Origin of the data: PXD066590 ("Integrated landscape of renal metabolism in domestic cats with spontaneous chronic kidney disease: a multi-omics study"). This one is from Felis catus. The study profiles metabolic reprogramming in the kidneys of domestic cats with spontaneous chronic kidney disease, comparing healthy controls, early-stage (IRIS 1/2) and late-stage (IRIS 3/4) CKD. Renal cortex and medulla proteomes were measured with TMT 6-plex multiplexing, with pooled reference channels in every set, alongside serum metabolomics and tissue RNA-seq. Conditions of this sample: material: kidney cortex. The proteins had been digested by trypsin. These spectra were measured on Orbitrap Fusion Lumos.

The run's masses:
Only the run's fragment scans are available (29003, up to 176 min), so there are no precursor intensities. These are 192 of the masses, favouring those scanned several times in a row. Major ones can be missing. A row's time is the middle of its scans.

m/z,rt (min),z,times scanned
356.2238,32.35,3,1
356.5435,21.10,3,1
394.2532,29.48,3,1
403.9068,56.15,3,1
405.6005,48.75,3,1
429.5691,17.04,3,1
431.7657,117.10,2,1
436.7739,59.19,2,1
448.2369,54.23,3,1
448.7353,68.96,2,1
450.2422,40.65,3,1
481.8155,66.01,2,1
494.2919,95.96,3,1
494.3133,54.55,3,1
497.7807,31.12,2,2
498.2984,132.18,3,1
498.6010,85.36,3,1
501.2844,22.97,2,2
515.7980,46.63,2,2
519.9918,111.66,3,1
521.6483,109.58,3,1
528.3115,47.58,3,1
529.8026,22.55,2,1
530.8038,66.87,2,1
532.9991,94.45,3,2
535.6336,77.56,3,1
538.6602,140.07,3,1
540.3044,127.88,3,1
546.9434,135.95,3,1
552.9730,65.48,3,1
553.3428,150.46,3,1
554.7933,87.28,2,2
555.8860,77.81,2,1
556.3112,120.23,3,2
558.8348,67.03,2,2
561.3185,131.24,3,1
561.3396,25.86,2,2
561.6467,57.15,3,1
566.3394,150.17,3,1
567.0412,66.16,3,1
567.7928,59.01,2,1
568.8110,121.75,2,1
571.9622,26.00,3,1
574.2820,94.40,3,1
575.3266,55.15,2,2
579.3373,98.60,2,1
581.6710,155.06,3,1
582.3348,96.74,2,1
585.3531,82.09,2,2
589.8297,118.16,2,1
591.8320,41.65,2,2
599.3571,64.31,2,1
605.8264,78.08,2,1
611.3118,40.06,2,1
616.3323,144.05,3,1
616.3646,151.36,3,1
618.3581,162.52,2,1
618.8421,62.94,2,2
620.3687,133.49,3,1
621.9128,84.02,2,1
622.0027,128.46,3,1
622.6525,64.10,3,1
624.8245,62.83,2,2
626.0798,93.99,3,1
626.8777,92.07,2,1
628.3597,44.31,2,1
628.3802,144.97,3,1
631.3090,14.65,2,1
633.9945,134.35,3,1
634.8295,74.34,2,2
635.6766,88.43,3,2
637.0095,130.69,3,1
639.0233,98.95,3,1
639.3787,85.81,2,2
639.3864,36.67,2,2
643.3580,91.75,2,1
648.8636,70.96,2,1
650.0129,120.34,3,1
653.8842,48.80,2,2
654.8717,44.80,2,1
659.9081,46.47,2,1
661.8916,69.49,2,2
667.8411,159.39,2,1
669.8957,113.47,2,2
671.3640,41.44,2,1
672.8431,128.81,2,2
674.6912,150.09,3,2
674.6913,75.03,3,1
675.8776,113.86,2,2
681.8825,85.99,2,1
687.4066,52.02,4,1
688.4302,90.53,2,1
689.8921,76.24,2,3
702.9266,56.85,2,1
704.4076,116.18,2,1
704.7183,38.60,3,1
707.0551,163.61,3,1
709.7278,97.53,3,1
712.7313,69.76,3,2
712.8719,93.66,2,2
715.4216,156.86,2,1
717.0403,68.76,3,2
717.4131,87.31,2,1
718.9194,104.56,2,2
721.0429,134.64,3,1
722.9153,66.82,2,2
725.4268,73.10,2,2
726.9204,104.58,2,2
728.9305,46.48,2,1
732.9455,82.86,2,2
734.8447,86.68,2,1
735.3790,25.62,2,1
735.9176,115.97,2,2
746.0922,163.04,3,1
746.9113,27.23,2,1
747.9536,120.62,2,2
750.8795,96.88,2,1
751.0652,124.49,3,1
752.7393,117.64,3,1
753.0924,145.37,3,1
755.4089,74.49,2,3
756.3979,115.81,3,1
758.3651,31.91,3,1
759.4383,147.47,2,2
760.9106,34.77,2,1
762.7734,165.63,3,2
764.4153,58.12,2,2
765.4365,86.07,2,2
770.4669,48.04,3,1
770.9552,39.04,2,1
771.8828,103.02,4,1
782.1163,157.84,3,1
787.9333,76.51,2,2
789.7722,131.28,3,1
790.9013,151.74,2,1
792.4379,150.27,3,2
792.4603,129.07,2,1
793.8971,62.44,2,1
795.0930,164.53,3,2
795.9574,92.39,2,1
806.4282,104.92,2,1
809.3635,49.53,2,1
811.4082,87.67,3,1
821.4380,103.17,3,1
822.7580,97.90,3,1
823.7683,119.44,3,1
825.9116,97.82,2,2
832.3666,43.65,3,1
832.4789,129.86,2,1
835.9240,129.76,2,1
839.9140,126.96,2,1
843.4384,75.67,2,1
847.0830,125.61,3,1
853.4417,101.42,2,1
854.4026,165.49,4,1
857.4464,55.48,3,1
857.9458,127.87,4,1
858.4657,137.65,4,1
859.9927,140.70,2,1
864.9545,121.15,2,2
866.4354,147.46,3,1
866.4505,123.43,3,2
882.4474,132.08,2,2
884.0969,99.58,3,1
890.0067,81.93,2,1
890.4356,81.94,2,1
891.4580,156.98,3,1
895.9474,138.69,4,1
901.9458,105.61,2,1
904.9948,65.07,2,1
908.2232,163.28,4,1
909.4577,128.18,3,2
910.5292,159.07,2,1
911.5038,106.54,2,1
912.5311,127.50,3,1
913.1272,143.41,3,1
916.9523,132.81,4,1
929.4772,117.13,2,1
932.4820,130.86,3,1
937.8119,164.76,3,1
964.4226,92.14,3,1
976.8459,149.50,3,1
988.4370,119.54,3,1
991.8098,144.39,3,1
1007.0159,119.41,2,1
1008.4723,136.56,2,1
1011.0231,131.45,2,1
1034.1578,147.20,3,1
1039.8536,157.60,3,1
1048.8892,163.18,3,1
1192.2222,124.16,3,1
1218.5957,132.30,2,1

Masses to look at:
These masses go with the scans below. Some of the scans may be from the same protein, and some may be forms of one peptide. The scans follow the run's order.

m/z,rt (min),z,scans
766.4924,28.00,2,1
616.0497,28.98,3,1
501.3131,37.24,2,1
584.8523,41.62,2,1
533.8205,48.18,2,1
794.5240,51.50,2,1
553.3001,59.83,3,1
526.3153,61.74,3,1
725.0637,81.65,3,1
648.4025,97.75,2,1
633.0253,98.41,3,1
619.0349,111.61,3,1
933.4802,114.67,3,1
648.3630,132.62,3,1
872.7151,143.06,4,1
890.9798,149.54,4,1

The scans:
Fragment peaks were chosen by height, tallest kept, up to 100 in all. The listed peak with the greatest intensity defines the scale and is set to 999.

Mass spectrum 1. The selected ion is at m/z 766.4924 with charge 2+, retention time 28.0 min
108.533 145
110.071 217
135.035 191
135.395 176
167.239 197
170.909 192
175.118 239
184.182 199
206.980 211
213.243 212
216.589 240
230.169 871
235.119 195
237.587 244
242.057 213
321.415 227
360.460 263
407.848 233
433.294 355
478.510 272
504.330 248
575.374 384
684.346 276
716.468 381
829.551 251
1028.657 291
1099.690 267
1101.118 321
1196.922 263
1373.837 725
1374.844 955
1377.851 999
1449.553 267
Candidate sequences:
- [TMT6plex]-K[TMT6plex]ELQAAGK[TMT6plex]: 99%
Source protein: Glucose-6-phosphate isomerase (GPI, A0ABI7XMM7)
Peak identities: whole tag 230.169; y_4+ 575.374; b_2+ 716.468; y_2+ 433.294; b_5+ 1028.657; b_6+ 1099.690; b_3+ 829.551; y_3+ 504.330

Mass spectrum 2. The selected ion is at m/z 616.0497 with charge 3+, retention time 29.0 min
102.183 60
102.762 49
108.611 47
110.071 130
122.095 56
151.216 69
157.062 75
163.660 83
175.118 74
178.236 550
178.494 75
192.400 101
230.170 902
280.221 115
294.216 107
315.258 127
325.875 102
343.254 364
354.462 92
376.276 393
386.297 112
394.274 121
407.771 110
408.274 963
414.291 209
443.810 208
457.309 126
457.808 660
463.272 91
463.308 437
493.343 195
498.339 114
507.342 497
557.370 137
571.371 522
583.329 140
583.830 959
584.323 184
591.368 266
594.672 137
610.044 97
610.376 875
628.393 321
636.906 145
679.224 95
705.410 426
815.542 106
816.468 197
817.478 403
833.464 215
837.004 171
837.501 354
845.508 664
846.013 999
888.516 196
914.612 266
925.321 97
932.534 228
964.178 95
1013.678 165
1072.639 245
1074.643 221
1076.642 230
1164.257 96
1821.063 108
Candidate sequences:
- [TMT6plex]-K[TMT6plex]VEVVQNQSK[TMT6plex]: 99%
Source protein: Ribosome receptor lysine/proline rich domain-containing protein (RRBP1, A0ABI7VW46)
Peak identities: b_3++ 408.274; whole tag 230.170; precursor-NH3+++ 610.376; b_4++ 457.808; b_6++ 571.371; b_5++ 507.342; y_2+ 463.308; y_4+ 705.410; y_1+ 376.276; b_7++ 628.393; y_3+ 591.368; b_4+ 914.612; y_6+ 932.534; y_5+ 833.464; b_5+ 1013.678; b_5-H2O++ 498.339; b_1++ 294.216; b_3+ 815.542; precursor-H2O+++ 610.044

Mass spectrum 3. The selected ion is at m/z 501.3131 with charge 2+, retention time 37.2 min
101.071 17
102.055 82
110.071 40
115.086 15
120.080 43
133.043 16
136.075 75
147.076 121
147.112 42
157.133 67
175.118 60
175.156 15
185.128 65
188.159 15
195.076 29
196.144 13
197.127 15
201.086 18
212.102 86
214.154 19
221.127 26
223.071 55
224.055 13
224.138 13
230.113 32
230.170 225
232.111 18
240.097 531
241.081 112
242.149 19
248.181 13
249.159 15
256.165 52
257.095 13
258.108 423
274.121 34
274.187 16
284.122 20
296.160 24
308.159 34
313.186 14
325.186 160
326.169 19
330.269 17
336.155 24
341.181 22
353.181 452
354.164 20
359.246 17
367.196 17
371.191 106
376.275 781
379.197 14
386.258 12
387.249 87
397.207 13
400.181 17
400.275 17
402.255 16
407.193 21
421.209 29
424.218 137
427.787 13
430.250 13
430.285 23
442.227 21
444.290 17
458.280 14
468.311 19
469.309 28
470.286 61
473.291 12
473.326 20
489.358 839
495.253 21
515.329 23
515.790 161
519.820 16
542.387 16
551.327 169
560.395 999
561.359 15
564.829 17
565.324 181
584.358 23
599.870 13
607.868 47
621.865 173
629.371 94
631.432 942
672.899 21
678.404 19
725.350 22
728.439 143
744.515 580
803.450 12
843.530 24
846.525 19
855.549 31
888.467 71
Candidate sequences:
- EQLAALK[TMT6plex]: 98%
Source protein: ATPase inhibitor, mitochondrial (A0ABI7ZT71)
Peak identities: y_3+ 560.395; y_4+ 631.432; y_2+ 489.358; y_1+ 376.275; y_5+ 744.515; b_2-H2O+ 240.097; b_3-H2O+ 353.181; b_2+ 258.108; whole tag 230.170; b_4-H2O+ 424.218; b_2-NH3+ 241.081; b_3+ 371.191; a_1+ 102.055; internal LA-CO 157.133; internal LA 185.128; internal LAA 256.165; a_2+ 230.113; y_6-NH3+ 855.549; b_4+ 442.227; b_5-H2O+ 495.253; b_3-NH3+ 354.164; internal QL 242.149; internal QL-CO 214.154; y_1-NH3+ 359.246; imm Q 101.071; y_3-H2O+ 542.387; internal QLA 313.186

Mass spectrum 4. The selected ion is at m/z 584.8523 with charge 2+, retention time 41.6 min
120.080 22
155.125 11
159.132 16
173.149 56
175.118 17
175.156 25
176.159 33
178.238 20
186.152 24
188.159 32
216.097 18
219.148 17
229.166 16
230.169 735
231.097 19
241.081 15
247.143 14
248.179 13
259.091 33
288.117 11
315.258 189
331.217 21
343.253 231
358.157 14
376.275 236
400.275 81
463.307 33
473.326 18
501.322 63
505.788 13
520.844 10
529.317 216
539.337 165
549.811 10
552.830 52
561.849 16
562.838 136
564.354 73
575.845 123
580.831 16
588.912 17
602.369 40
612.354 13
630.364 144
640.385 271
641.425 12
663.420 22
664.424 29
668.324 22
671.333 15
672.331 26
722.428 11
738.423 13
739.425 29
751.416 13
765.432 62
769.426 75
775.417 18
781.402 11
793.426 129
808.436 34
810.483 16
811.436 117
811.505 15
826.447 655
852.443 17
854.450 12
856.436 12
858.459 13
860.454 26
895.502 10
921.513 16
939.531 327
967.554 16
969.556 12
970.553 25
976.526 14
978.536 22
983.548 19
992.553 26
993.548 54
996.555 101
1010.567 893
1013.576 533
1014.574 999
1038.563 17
Candidate sequences: no peptide assigned

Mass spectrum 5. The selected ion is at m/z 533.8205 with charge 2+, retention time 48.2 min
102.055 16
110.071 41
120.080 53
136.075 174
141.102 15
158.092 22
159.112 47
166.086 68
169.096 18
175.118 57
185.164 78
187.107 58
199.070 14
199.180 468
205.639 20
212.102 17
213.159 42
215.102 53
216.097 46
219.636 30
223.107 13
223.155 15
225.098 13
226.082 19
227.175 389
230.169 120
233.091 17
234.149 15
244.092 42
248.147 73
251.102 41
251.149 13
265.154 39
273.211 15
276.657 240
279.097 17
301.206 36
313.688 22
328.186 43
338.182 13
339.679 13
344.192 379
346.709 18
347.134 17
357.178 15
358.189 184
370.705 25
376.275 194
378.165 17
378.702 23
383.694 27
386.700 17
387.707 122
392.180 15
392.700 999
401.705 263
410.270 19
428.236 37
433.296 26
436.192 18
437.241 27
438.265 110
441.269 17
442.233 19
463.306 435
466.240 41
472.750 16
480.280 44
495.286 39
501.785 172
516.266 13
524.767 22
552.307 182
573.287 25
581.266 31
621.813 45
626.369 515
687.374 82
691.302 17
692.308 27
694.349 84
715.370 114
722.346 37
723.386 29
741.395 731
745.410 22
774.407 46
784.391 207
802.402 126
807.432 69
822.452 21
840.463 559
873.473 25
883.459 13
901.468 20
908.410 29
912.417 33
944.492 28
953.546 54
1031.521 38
Candidate sequences:
- ILVDYSK[TMT6plex]: 99%
Source protein: Glucose-6-phosphate isomerase (GPI, A0ABI7XMM7)
Peak identities: y_4+ 741.395; y_5+ 840.463; y_3+ 626.369; a_2+ 199.180; y_2+ 463.306; b_2+ 227.175; y_1+ 376.275; imm Y 136.075; whole tag 230.169; y_6+ 953.546; internal LVD 328.186; y_4-H2O+ 723.386; y_5-H2O+ 822.452; internal VDY 378.165; b_4+ 441.269

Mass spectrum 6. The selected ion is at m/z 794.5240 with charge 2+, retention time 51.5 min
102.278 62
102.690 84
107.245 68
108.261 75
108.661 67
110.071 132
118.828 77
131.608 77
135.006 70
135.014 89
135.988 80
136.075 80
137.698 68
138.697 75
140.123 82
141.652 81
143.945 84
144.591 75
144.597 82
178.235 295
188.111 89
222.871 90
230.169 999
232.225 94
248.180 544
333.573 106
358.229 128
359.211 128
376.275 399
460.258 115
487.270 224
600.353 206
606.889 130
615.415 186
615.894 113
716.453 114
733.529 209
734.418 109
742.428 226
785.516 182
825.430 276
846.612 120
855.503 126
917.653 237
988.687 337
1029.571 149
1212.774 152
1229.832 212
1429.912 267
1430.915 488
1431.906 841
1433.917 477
Candidate sequences:
- [TMT6plex]-EQLAALK[TMT6plex]K[TMT6plex]: 99%
Source protein: ATPase inhibitor, mitochondrial (A0ABI7ZT71)
Peak identities: whole tag 230.169; y_1+ 376.275; y_5+ 988.687; y_4+ 917.653; b_5+ 742.428; b_2+ 487.270; y_7+ 1229.832; y_2+ 733.529; b_3+ 600.353; y_7++ 615.415; precursor-H2O++ 785.516; b_7+ 1212.774; b_7++ 606.889; b_1+ 359.211; b_6+ 855.503; y_3+ 846.612

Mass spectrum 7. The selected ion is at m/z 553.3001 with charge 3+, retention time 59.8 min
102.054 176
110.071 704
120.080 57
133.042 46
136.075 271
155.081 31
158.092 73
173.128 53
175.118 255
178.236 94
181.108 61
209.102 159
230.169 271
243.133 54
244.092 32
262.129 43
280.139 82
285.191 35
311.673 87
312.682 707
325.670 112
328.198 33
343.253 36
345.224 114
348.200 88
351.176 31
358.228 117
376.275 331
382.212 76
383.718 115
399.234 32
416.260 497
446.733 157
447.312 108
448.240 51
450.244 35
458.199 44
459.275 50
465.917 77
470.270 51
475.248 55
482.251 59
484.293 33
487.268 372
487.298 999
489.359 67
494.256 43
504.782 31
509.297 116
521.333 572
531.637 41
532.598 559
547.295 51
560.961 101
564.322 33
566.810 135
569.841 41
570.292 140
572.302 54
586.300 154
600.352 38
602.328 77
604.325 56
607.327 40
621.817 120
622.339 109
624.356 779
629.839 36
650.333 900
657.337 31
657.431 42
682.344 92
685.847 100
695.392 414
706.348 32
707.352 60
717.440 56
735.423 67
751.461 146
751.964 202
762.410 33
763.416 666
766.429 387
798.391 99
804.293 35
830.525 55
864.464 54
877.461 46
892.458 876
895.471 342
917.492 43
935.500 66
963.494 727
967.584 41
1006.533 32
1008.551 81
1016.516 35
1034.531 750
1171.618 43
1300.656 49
Candidate sequences:
- [TMT6plex]-QEYLEAAHAAGIR: 99%
Source protein: Uridine phosphorylase 1 (UPP1, A0ABI7XSI2)
Peak identities: y_5+ 487.298; b_3+ 650.333; b_5+ 892.458; y_6+ 624.356; b_7+ 1034.531; b_6+ 963.494; y_6++ 312.682; imm H 110.071; b_4+ 763.416; y_4+ 416.260; y_7+ 695.392; y_8+ 766.429; b_2+ 487.268; y_9+ 895.471; imm Y 136.075; whole tag 230.169; y_1+ 175.118; imm E 102.054; internal AH 209.102; b_8++ 586.300; b_9++ 621.817; b_1+ 358.228; y_8++ 383.718; y_3+ 345.224; a_3+ 622.339; b_11++ 685.847; y_7++ 348.200; internal AAH 280.139; y_10+ 1008.551; y_1-NH3+ 158.092; a_4+ 735.423; a_6+ 935.500; internal AH-CO 181.108; internal LE 243.133; a_5+ 864.464; y_5-NH3+ 470.270; y_9++ 448.240; precursor-H2O+++ 547.295; a_2+ 459.275; y_12+ 1300.656; y_9-H2O+ 877.461; y_6-NH3+ 607.327; b_7-H2O+ 1016.516; y_3-NH3+ 328.198; a_7+ 1006.533; y_4-NH3+ 399.234; b_10++ 657.337; internal AAHA 351.176; y_10++ 504.782

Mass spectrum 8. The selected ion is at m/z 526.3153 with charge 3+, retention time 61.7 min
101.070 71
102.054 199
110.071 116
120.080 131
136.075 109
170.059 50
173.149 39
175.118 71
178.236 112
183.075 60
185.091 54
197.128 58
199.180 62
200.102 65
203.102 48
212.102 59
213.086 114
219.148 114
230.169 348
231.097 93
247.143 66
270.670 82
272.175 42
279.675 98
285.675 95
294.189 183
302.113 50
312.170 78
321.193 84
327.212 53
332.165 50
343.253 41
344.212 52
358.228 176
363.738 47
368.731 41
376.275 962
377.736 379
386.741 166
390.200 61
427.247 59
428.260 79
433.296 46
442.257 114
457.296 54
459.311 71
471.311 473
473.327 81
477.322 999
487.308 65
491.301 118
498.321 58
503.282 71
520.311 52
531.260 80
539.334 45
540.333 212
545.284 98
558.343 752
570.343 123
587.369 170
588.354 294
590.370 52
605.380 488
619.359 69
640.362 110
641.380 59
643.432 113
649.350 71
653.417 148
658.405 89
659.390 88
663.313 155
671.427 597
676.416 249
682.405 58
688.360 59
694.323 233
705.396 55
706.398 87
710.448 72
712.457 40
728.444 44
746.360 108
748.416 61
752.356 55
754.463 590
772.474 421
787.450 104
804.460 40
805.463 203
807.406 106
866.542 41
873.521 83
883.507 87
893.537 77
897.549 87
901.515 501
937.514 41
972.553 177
Candidate sequences:
- [TMT6plex]-QLSLTEAQTK[TMT6plex]: 99%
Source protein: Ribosome receptor lysine/proline rich domain-containing protein (RRBP1, A0ABI7VW46)
Peak identities: y_2+ 477.322; y_1+ 376.275; b_3+ 558.343; b_4+ 671.427; b_5-H2O+ 754.463; b_6+ 901.515; y_3+ 605.380; b_2+ 471.311; b_5+ 772.474; whole tag 230.169; y_3-NH3+ 588.354; y_4+ 676.416; b_3-H2O+ 540.333; y_5+ 805.463; imm E 102.054; y_3-H2O++ 294.189; b_7+ 972.553; b_1+ 358.228; y_3-H2O+ 587.369; b_4-H2O+ 653.417; internal TE-H2O 213.086; a_4+ 643.432; y_5-H2O+ 787.450; internal TE 231.097; y_4-H2O+ 658.405; y_4-NH3+ 659.390; b_6-H2O+ 883.507; a_6+ 873.521; y_2-H2O+ 459.311; imm Q 101.070; internal AQ 200.102; precursor-H2O+++ 520.311; internal TE-CO 203.102

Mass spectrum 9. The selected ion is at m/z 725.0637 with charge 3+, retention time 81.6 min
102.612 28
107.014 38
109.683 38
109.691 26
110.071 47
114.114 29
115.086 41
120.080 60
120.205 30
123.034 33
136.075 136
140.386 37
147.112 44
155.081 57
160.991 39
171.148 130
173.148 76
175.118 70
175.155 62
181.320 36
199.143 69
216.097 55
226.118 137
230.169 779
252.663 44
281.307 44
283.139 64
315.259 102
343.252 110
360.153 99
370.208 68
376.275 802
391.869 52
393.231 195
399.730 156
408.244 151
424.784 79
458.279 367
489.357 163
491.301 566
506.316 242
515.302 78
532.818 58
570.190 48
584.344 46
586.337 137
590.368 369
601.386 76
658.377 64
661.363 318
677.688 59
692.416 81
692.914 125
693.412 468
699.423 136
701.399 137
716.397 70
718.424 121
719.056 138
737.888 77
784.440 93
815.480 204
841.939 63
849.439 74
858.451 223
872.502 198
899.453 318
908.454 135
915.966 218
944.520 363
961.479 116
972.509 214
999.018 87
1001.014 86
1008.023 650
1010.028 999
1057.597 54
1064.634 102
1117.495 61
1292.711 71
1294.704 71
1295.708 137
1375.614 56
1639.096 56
Candidate sequences:
- [TMT6plex]-LDGALC[Carbamidomethyl]SYSEK[TMT6plex]DK[TMT6plex]: 99%
Source protein: Uridine phosphorylase 1 (UPP1, A0ABI7XSI2)
Peak identities: y_1+ 376.275; whole tag 230.169; y_2+ 491.301; b_2+ 458.279; b_12++ 899.453; y_11++ 858.451; y_12++ 915.966; precursor-H2O+++ 719.056; b_4+ 586.337; imm Y 136.075; b_5+ 699.423; b_1+ 343.252; y_5+ 1064.634; a_1+ 315.259; y_3++ 424.784; b_3+ 515.302; y_8++ 737.888; y_11-H2O++ 849.439; b_11++ 841.939; y_5++ 532.818

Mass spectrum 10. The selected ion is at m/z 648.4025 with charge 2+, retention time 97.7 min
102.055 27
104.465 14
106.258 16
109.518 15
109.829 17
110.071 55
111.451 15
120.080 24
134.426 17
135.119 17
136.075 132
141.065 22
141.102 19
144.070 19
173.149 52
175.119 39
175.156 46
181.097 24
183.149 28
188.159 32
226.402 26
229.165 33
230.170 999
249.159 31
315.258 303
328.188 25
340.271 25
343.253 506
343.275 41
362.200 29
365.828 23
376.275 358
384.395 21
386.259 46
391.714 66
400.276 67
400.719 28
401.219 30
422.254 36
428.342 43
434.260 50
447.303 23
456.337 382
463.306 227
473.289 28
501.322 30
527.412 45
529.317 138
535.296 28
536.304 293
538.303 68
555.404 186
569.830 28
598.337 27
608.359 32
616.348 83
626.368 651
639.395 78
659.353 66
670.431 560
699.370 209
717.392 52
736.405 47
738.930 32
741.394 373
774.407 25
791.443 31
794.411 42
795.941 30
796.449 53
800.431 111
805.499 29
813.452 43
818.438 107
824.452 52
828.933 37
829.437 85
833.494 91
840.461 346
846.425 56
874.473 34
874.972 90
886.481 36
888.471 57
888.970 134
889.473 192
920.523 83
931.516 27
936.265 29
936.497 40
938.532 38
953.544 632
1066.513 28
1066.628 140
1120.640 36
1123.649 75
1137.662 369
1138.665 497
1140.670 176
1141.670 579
Compared with scan 5, the neutral mass is about 229.16 Da heavier. Shared peaks include scan 5's y_1+, y_2+, y_3+, y_4+, y_5+ and y_6+. Moved by the same mass: that scan's b_2+ to 456.337, b_4+ to 670.431.
Candidate sequences:
- [TMT6plex]-ILVDYSK[TMT6plex]: 99%
Source protein: Glucose-6-phosphate isomerase (GPI, A0ABI7XMM7)
Peak identities: whole tag 230.170; y_3+ 626.368; y_6+ 953.544; b_4+ 670.431; b_1+ 343.253; b_2+ 456.337; y_4+ 741.394; y_1+ 376.275; y_5+ 840.461; a_1+ 315.258; y_2+ 463.306; b_3+ 555.404; imm Y 136.075; b_5+ 833.494; b_6+ 920.523; precursor-H2O++ 639.395; a_3+ 527.412; a_2+ 428.342; y_3-H2O+ 608.359; y_4-H2O++ 362.200; a_5+ 805.499; internal LVD 328.188

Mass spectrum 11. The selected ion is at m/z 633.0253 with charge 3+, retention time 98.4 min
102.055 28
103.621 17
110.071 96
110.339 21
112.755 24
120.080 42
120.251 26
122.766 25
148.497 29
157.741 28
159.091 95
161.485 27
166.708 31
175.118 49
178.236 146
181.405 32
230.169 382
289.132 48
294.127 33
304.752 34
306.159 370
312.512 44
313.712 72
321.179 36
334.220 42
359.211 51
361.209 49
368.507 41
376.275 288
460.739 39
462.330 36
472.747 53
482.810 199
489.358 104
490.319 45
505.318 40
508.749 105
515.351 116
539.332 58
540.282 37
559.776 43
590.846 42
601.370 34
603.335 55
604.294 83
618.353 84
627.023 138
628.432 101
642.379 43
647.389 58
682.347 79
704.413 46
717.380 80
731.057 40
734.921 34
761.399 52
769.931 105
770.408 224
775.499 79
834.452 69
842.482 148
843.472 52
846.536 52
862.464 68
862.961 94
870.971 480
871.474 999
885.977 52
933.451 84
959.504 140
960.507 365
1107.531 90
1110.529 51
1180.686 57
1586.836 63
Candidate sequences:
- [TMT6plex]-EMNLSETAFIRK[TMT6plex]: 99%
Source protein: Phenazine biosynthesis like protein domain containing (PBLD, A0ABI7ZBV2)
Peak identities: whole tag 230.169; y_1+ 376.275; y_6++ 482.810; precursor-H2O+++ 627.023; y_2-NH3+ 515.351; y_11++ 769.931; y_3-NH3+ 628.432; b_6+ 933.451; b_3+ 604.294; b_4+ 717.380; y_4-NH3+ 775.499; y_9++ 647.389; y_8+ 1180.686; y_5-NH3+ 846.536; b_11++ 761.399; b_1+ 359.211; y_10++ 704.413; imm F 120.080; y_8++ 590.846; imm E 102.055

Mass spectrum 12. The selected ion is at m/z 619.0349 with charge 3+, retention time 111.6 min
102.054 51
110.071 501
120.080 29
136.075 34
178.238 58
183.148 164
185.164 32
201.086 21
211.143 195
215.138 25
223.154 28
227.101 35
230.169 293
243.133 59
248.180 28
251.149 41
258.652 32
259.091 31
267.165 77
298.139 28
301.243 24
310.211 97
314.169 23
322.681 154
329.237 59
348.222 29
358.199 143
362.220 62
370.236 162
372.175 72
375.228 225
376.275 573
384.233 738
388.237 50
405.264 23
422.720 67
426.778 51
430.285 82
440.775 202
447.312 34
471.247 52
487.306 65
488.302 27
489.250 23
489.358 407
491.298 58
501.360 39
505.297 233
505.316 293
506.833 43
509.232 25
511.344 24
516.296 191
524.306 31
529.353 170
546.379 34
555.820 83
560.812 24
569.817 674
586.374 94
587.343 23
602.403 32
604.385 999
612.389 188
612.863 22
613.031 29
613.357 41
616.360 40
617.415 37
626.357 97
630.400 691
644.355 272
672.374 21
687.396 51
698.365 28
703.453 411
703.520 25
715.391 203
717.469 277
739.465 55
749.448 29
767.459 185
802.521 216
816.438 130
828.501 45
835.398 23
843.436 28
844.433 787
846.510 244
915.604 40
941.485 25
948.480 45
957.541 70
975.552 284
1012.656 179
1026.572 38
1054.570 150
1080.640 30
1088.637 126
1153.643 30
Candidate sequences:
- [TMT6plex]-VTVTHLEEIVEK[TMT6plex]: 99%
Source protein: Ribosome receptor lysine/proline rich domain-containing protein (RRBP1, A0ABI7VW46)
Peak identities: y_3+ 604.385; b_5++ 384.233; b_4+ 630.400; b_8++ 569.817; y_1+ 376.275; imm H 110.071; whole tag 230.169; y_2+ 505.316; y_6+ 975.552; y_4+ 717.469; y_5+ 846.510; b_7++ 505.297; b_5-H2O++ 375.228; b_6++ 440.775; b_4-H2O+ 612.389; b_5+ 767.459; b_3+ 529.353; y_7+ 1088.637; b_9++ 626.357; y_3-H2O+ 586.374; b_2+ 430.285; internal LEE 372.175; y_6-H2O+ 957.541; y_2-H2O+ 487.306; b_1+ 329.237; internal LE 243.133; a_5+ 739.465; internal EEIV 471.247; imm E 102.054; y_5-H2O+ 828.501; internal HL 251.149; y_8++ 613.357; a_3+ 501.360; a_4+ 602.403; internal EE 259.091; precursor-H2O+++ 613.031; b_5-H2O+ 749.448; internal HL-CO 223.154; internal LE-CO 215.138; internal HLEE 509.232; b_3-H2O+ 511.344; b_8-H2O++ 560.812; a_1+ 301.243

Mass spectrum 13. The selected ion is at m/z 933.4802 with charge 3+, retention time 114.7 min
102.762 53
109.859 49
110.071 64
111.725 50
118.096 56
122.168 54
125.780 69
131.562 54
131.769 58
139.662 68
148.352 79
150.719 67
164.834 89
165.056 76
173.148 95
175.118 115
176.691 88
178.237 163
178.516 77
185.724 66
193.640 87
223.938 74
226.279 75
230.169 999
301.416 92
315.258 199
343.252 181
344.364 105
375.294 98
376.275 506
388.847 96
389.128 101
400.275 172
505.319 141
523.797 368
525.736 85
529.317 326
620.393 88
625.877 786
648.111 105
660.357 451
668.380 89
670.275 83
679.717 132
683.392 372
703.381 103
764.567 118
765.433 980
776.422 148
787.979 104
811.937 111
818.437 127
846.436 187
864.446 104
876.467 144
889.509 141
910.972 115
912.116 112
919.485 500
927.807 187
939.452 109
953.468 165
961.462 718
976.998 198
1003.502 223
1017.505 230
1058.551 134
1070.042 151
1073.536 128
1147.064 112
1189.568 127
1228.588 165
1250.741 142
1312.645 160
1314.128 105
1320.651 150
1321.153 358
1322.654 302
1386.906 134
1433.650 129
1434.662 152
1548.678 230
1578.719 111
Candidate sequences:
- [TMT6plex]-LGEMWN[Deamidated]NTAADDK[TMT6plex]QPYEK[TMT6plex]: 99%
Source protein: HMG box domain-containing protein (HMGB1, A0ABI7ZXN5)
Peak identities: whole tag 230.169; y_4+ 765.433; y_6++ 625.877; b_6+ 961.462; y_1+ 376.275; y_12++ 919.485; b_4+ 660.357; y_7++ 683.392; b_3+ 529.317; b_14++ 1017.505; b_12+ 1548.678; a_1+ 315.258; y_13++ 976.998; precursor-NH3+++ 927.807; b_5+ 846.436; b_1+ 343.252; b_2+ 400.275; b_13++ 953.468; y_17++ 1228.588; b_11+ isotope 1434.662; y_14++ 1070.042; y_9++ 776.422; y_5-NH3+ 876.467; y_6+ 1250.741; y_2+ 505.319; b_11+ 1433.650; a_5+ 818.437; y_12-NH3++ 910.972; y_10++ 811.937; y_3+ 668.380

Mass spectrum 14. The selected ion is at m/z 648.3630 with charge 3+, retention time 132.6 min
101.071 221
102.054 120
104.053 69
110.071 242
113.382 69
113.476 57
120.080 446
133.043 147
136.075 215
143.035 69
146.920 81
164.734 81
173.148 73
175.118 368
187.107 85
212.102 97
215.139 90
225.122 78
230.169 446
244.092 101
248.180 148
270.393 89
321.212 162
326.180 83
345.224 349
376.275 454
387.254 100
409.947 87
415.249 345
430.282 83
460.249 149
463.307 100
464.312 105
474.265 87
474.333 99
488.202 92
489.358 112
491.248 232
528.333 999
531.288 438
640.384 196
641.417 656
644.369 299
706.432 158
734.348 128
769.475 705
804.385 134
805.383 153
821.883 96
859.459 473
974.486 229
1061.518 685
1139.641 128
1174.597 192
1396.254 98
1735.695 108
Candidate sequences:
- [TMT6plex]-NALLQLSDSQIADVAR: 99%
Source protein: U5 small nuclear ribonucleoprotein 200 kDa helicase (SNRNP200, A0ABI7YFE0)
Peak identities: b_3+ 528.333; b_5+ 769.475; y_10+ 1061.518; b_4+ 641.417; y_8+ 859.459; whole tag 230.169; y_5+ 531.288; y_1+ 175.118; y_3+ 345.224; b_2+ 415.249; y_6+ 644.369; y_9+ 974.486; imm Q 101.071; y_11+ 1174.597; y_4+ 460.249; a_2+ 387.254

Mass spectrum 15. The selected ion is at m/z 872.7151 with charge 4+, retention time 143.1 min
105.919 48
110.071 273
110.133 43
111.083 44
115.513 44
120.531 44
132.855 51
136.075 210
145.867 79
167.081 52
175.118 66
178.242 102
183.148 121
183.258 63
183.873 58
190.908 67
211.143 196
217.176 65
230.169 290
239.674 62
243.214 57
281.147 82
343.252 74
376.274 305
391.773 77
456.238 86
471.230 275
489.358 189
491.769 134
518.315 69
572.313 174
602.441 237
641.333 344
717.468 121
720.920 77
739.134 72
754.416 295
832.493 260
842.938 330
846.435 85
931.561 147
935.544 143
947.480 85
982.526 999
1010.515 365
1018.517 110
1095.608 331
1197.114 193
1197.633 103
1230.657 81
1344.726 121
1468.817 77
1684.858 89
Candidate sequences:
- RAQDGIILDLPLYPTHPQDFHEVDDLIK[TMT6plex]: 99%
Source protein: Phenazine biosynthesis like protein domain containing (PBLD, A0ABI7ZBV2)
Peak identities: b_9+ 982.526; y_15++ 1010.515; b_6+ 641.333; b_10+ 1095.608; y_12++ 842.938; y_1+ 376.274; b_7+ 754.416; whole tag 230.169; b_4+ 471.230; imm H 110.071; y_5+ 832.493; y_3+ 602.441; imm Y 136.075; internal LP 211.143; y_18++ 1197.114; y_2+ 489.358; y_6+ 931.561; b_9++ 491.769; internal LP-CO 183.148; y_9+ 1344.726; y_4+ 717.468; y_12+ 1684.858; b_13+ 1468.817

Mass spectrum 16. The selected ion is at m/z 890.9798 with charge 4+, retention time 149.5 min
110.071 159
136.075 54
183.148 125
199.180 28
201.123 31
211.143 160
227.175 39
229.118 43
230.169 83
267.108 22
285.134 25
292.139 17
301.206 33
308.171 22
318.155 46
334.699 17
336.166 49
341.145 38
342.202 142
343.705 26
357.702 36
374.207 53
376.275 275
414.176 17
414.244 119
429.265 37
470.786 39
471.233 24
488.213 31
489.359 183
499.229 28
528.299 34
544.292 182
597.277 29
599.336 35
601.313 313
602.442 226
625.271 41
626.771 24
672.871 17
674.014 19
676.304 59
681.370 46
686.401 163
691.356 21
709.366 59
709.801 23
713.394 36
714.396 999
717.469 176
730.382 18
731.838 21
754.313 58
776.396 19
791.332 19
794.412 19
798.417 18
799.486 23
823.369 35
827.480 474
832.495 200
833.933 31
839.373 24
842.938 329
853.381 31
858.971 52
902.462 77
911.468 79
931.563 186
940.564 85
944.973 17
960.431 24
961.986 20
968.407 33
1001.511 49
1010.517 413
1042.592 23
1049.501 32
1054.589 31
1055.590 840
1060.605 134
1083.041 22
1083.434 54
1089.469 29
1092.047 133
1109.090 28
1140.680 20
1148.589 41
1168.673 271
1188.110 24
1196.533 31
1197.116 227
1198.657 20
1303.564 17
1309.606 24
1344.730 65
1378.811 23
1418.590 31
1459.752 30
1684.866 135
Against scan 15, this peptide measures about 73.06 Da heavier. Shared peaks include scan 15's y_4+, y_5+, y_6+, y_9+, y_12+, y_12++, y_15++ and y_18++. Shifted by that mass: scan 15's b_4+ to 544.292 (b_3+ here), b_6+ to 714.396 (b_5+ here), b_7+ to 827.480 (b_6+ here), b_9+ to 1055.590 (b_8+ here), b_10+ to 1168.673 (b_9+ here).
Candidate sequences:
- [TMT6plex]-AQDGIILDLPLYPTHPQDFHEVDDLIK[TMT6plex]: 99%
Source protein: Phenazine biosynthesis like protein domain containing (PBLD, A0ABI7ZBV2)
Peak identities: b_5+ 714.396; b_8+ 1055.590; b_6+ 827.480; y_15++ 1010.517; y_12++ 842.938; b_4+ 601.313; y_1+ 376.275; b_9+ 1168.673; y_18++ 1197.116; y_3+ 602.442; y_5+ 832.495; y_6+ 931.563; y_2+ 489.359; b_3+ 544.292; y_4+ 717.469; a_5+ 686.401; internal LP 211.143; imm H 110.071; internal ILD 342.202; y_12+ 1684.866; y_7+ 1060.605; y_16++ 1092.047; internal LP-CO 183.148; b_7+ 940.564; whole tag 230.169; y_13++ 911.468; y_13-H2O++ 902.462; y_9+ 1344.730; internal PLYPTH 709.366; internal PTHPQD 676.304; internal PQDFHE 754.313; imm Y 136.075; internal PLY 374.207; internal PTH 336.166; y_15-H2O++ 1001.511; internal PTH-H2O 318.155; internal LD 229.118; y_17++ 1148.589; internal PQDFH 625.271; internal II 227.175; internal PQD 341.145; b_2+ 429.265; y_8++ 599.336; b_1+ 301.206; internal LD-CO 201.123; y_12-H2O++ 833.933; internal PQDF 488.213; y_10+ 1459.752; b_18++ 1109.090; internal YPTH 499.229; internal II-CO 199.180; internal FH 285.134; y_18-H2O++ 1188.110; y_7-H2O+ 1042.592; b_11+ 1378.811; a_6+ 799.486; internal HE 267.108; y_16-H2O++ 1083.041; a_9+ 1140.680; y_14++ 961.986; y_15+++ 674.014; y_11++ 794.412; y_10++ 730.382; y_18+++ 798.417; y_9++ 672.871; internal FHE 414.176

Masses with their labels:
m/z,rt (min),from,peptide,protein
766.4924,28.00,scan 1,[TMT6plex]-K[TMT6plex]ELQAAGK[TMT6plex],GPI
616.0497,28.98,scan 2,[TMT6plex]-K[TMT6plex]VEVVQNQSK[TMT6plex],RRBP1
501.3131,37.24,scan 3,EQLAALK[TMT6plex],"ATPase inhibitor, mitochondrial (A0ABI7ZT71)"
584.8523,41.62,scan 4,unknown,-
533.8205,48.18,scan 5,ILVDYSK[TMT6plex],GPI
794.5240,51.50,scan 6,[TMT6plex]-EQLAALK[TMT6plex]K[TMT6plex],"ATPase inhibitor, mitochondrial (A0ABI7ZT71)"
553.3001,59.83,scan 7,[TMT6plex]-QEYLEAAHAAGIR,UPP1
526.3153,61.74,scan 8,[TMT6plex]-QLSLTEAQTK[TMT6plex],RRBP1
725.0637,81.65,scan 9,[TMT6plex]-LDGALC[Carbamidomethyl]SYSEK[TMT6plex]DK[TMT6plex],UPP1
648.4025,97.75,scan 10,[TMT6plex]-ILVDYSK[TMT6plex],GPI
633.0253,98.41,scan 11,[TMT6plex]-EMNLSETAFIRK[TMT6plex],PBLD
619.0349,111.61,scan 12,[TMT6plex]-VTVTHLEEIVEK[TMT6plex],RRBP1
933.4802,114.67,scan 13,[TMT6plex]-LGEMWN[Deamidated]NTAADDK[TMT6plex]QPYEK[TMT6plex],HMGB1
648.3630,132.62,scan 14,[TMT6plex]-NALLQLSDSQIADVAR,SNRNP200
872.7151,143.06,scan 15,RAQDGIILDLPLYPTHPQDFHEVDDLIK[TMT6plex],PBLD
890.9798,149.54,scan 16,[TMT6plex]-AQDGIILDLPLYPTHPQDFHEVDDLIK[TMT6plex],PBLD

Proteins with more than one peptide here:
- Scans 1, 5 and 10: 2 peptides of Glucose-6-phosphate isomerase (GPI, A0ABI7XMM7). These scans cover residues 131-137 and 527-534 of its 638 residues.
- Scans 2, 8 and 12: 3 peptides of Ribosome receptor lysine/proline rich domain-containing protein (RRBP1, A0ABI7VW46). These scans cover residues 487-496, 1119-1128 and 1236-1247 of its 1474 residues.
- Scans 3 and 6: 2 peptides of ATPase inhibitor, mitochondrial (A0ABI7ZT71). These scans cover residues 94-101 of its 139 residues.
- Scans 7 and 9: 2 peptides of Uridine phosphorylase 1 (UPP1, A0ABI7XSI2). These scans cover residues 259-284 of its 355 residues.
- Scans 11, 15 and 16: 3 peptides of Phenazine biosynthesis like protein domain containing (PBLD, A0ABI7ZBV2). These scans cover residues 41-52 and 114-141 of its 288 residues.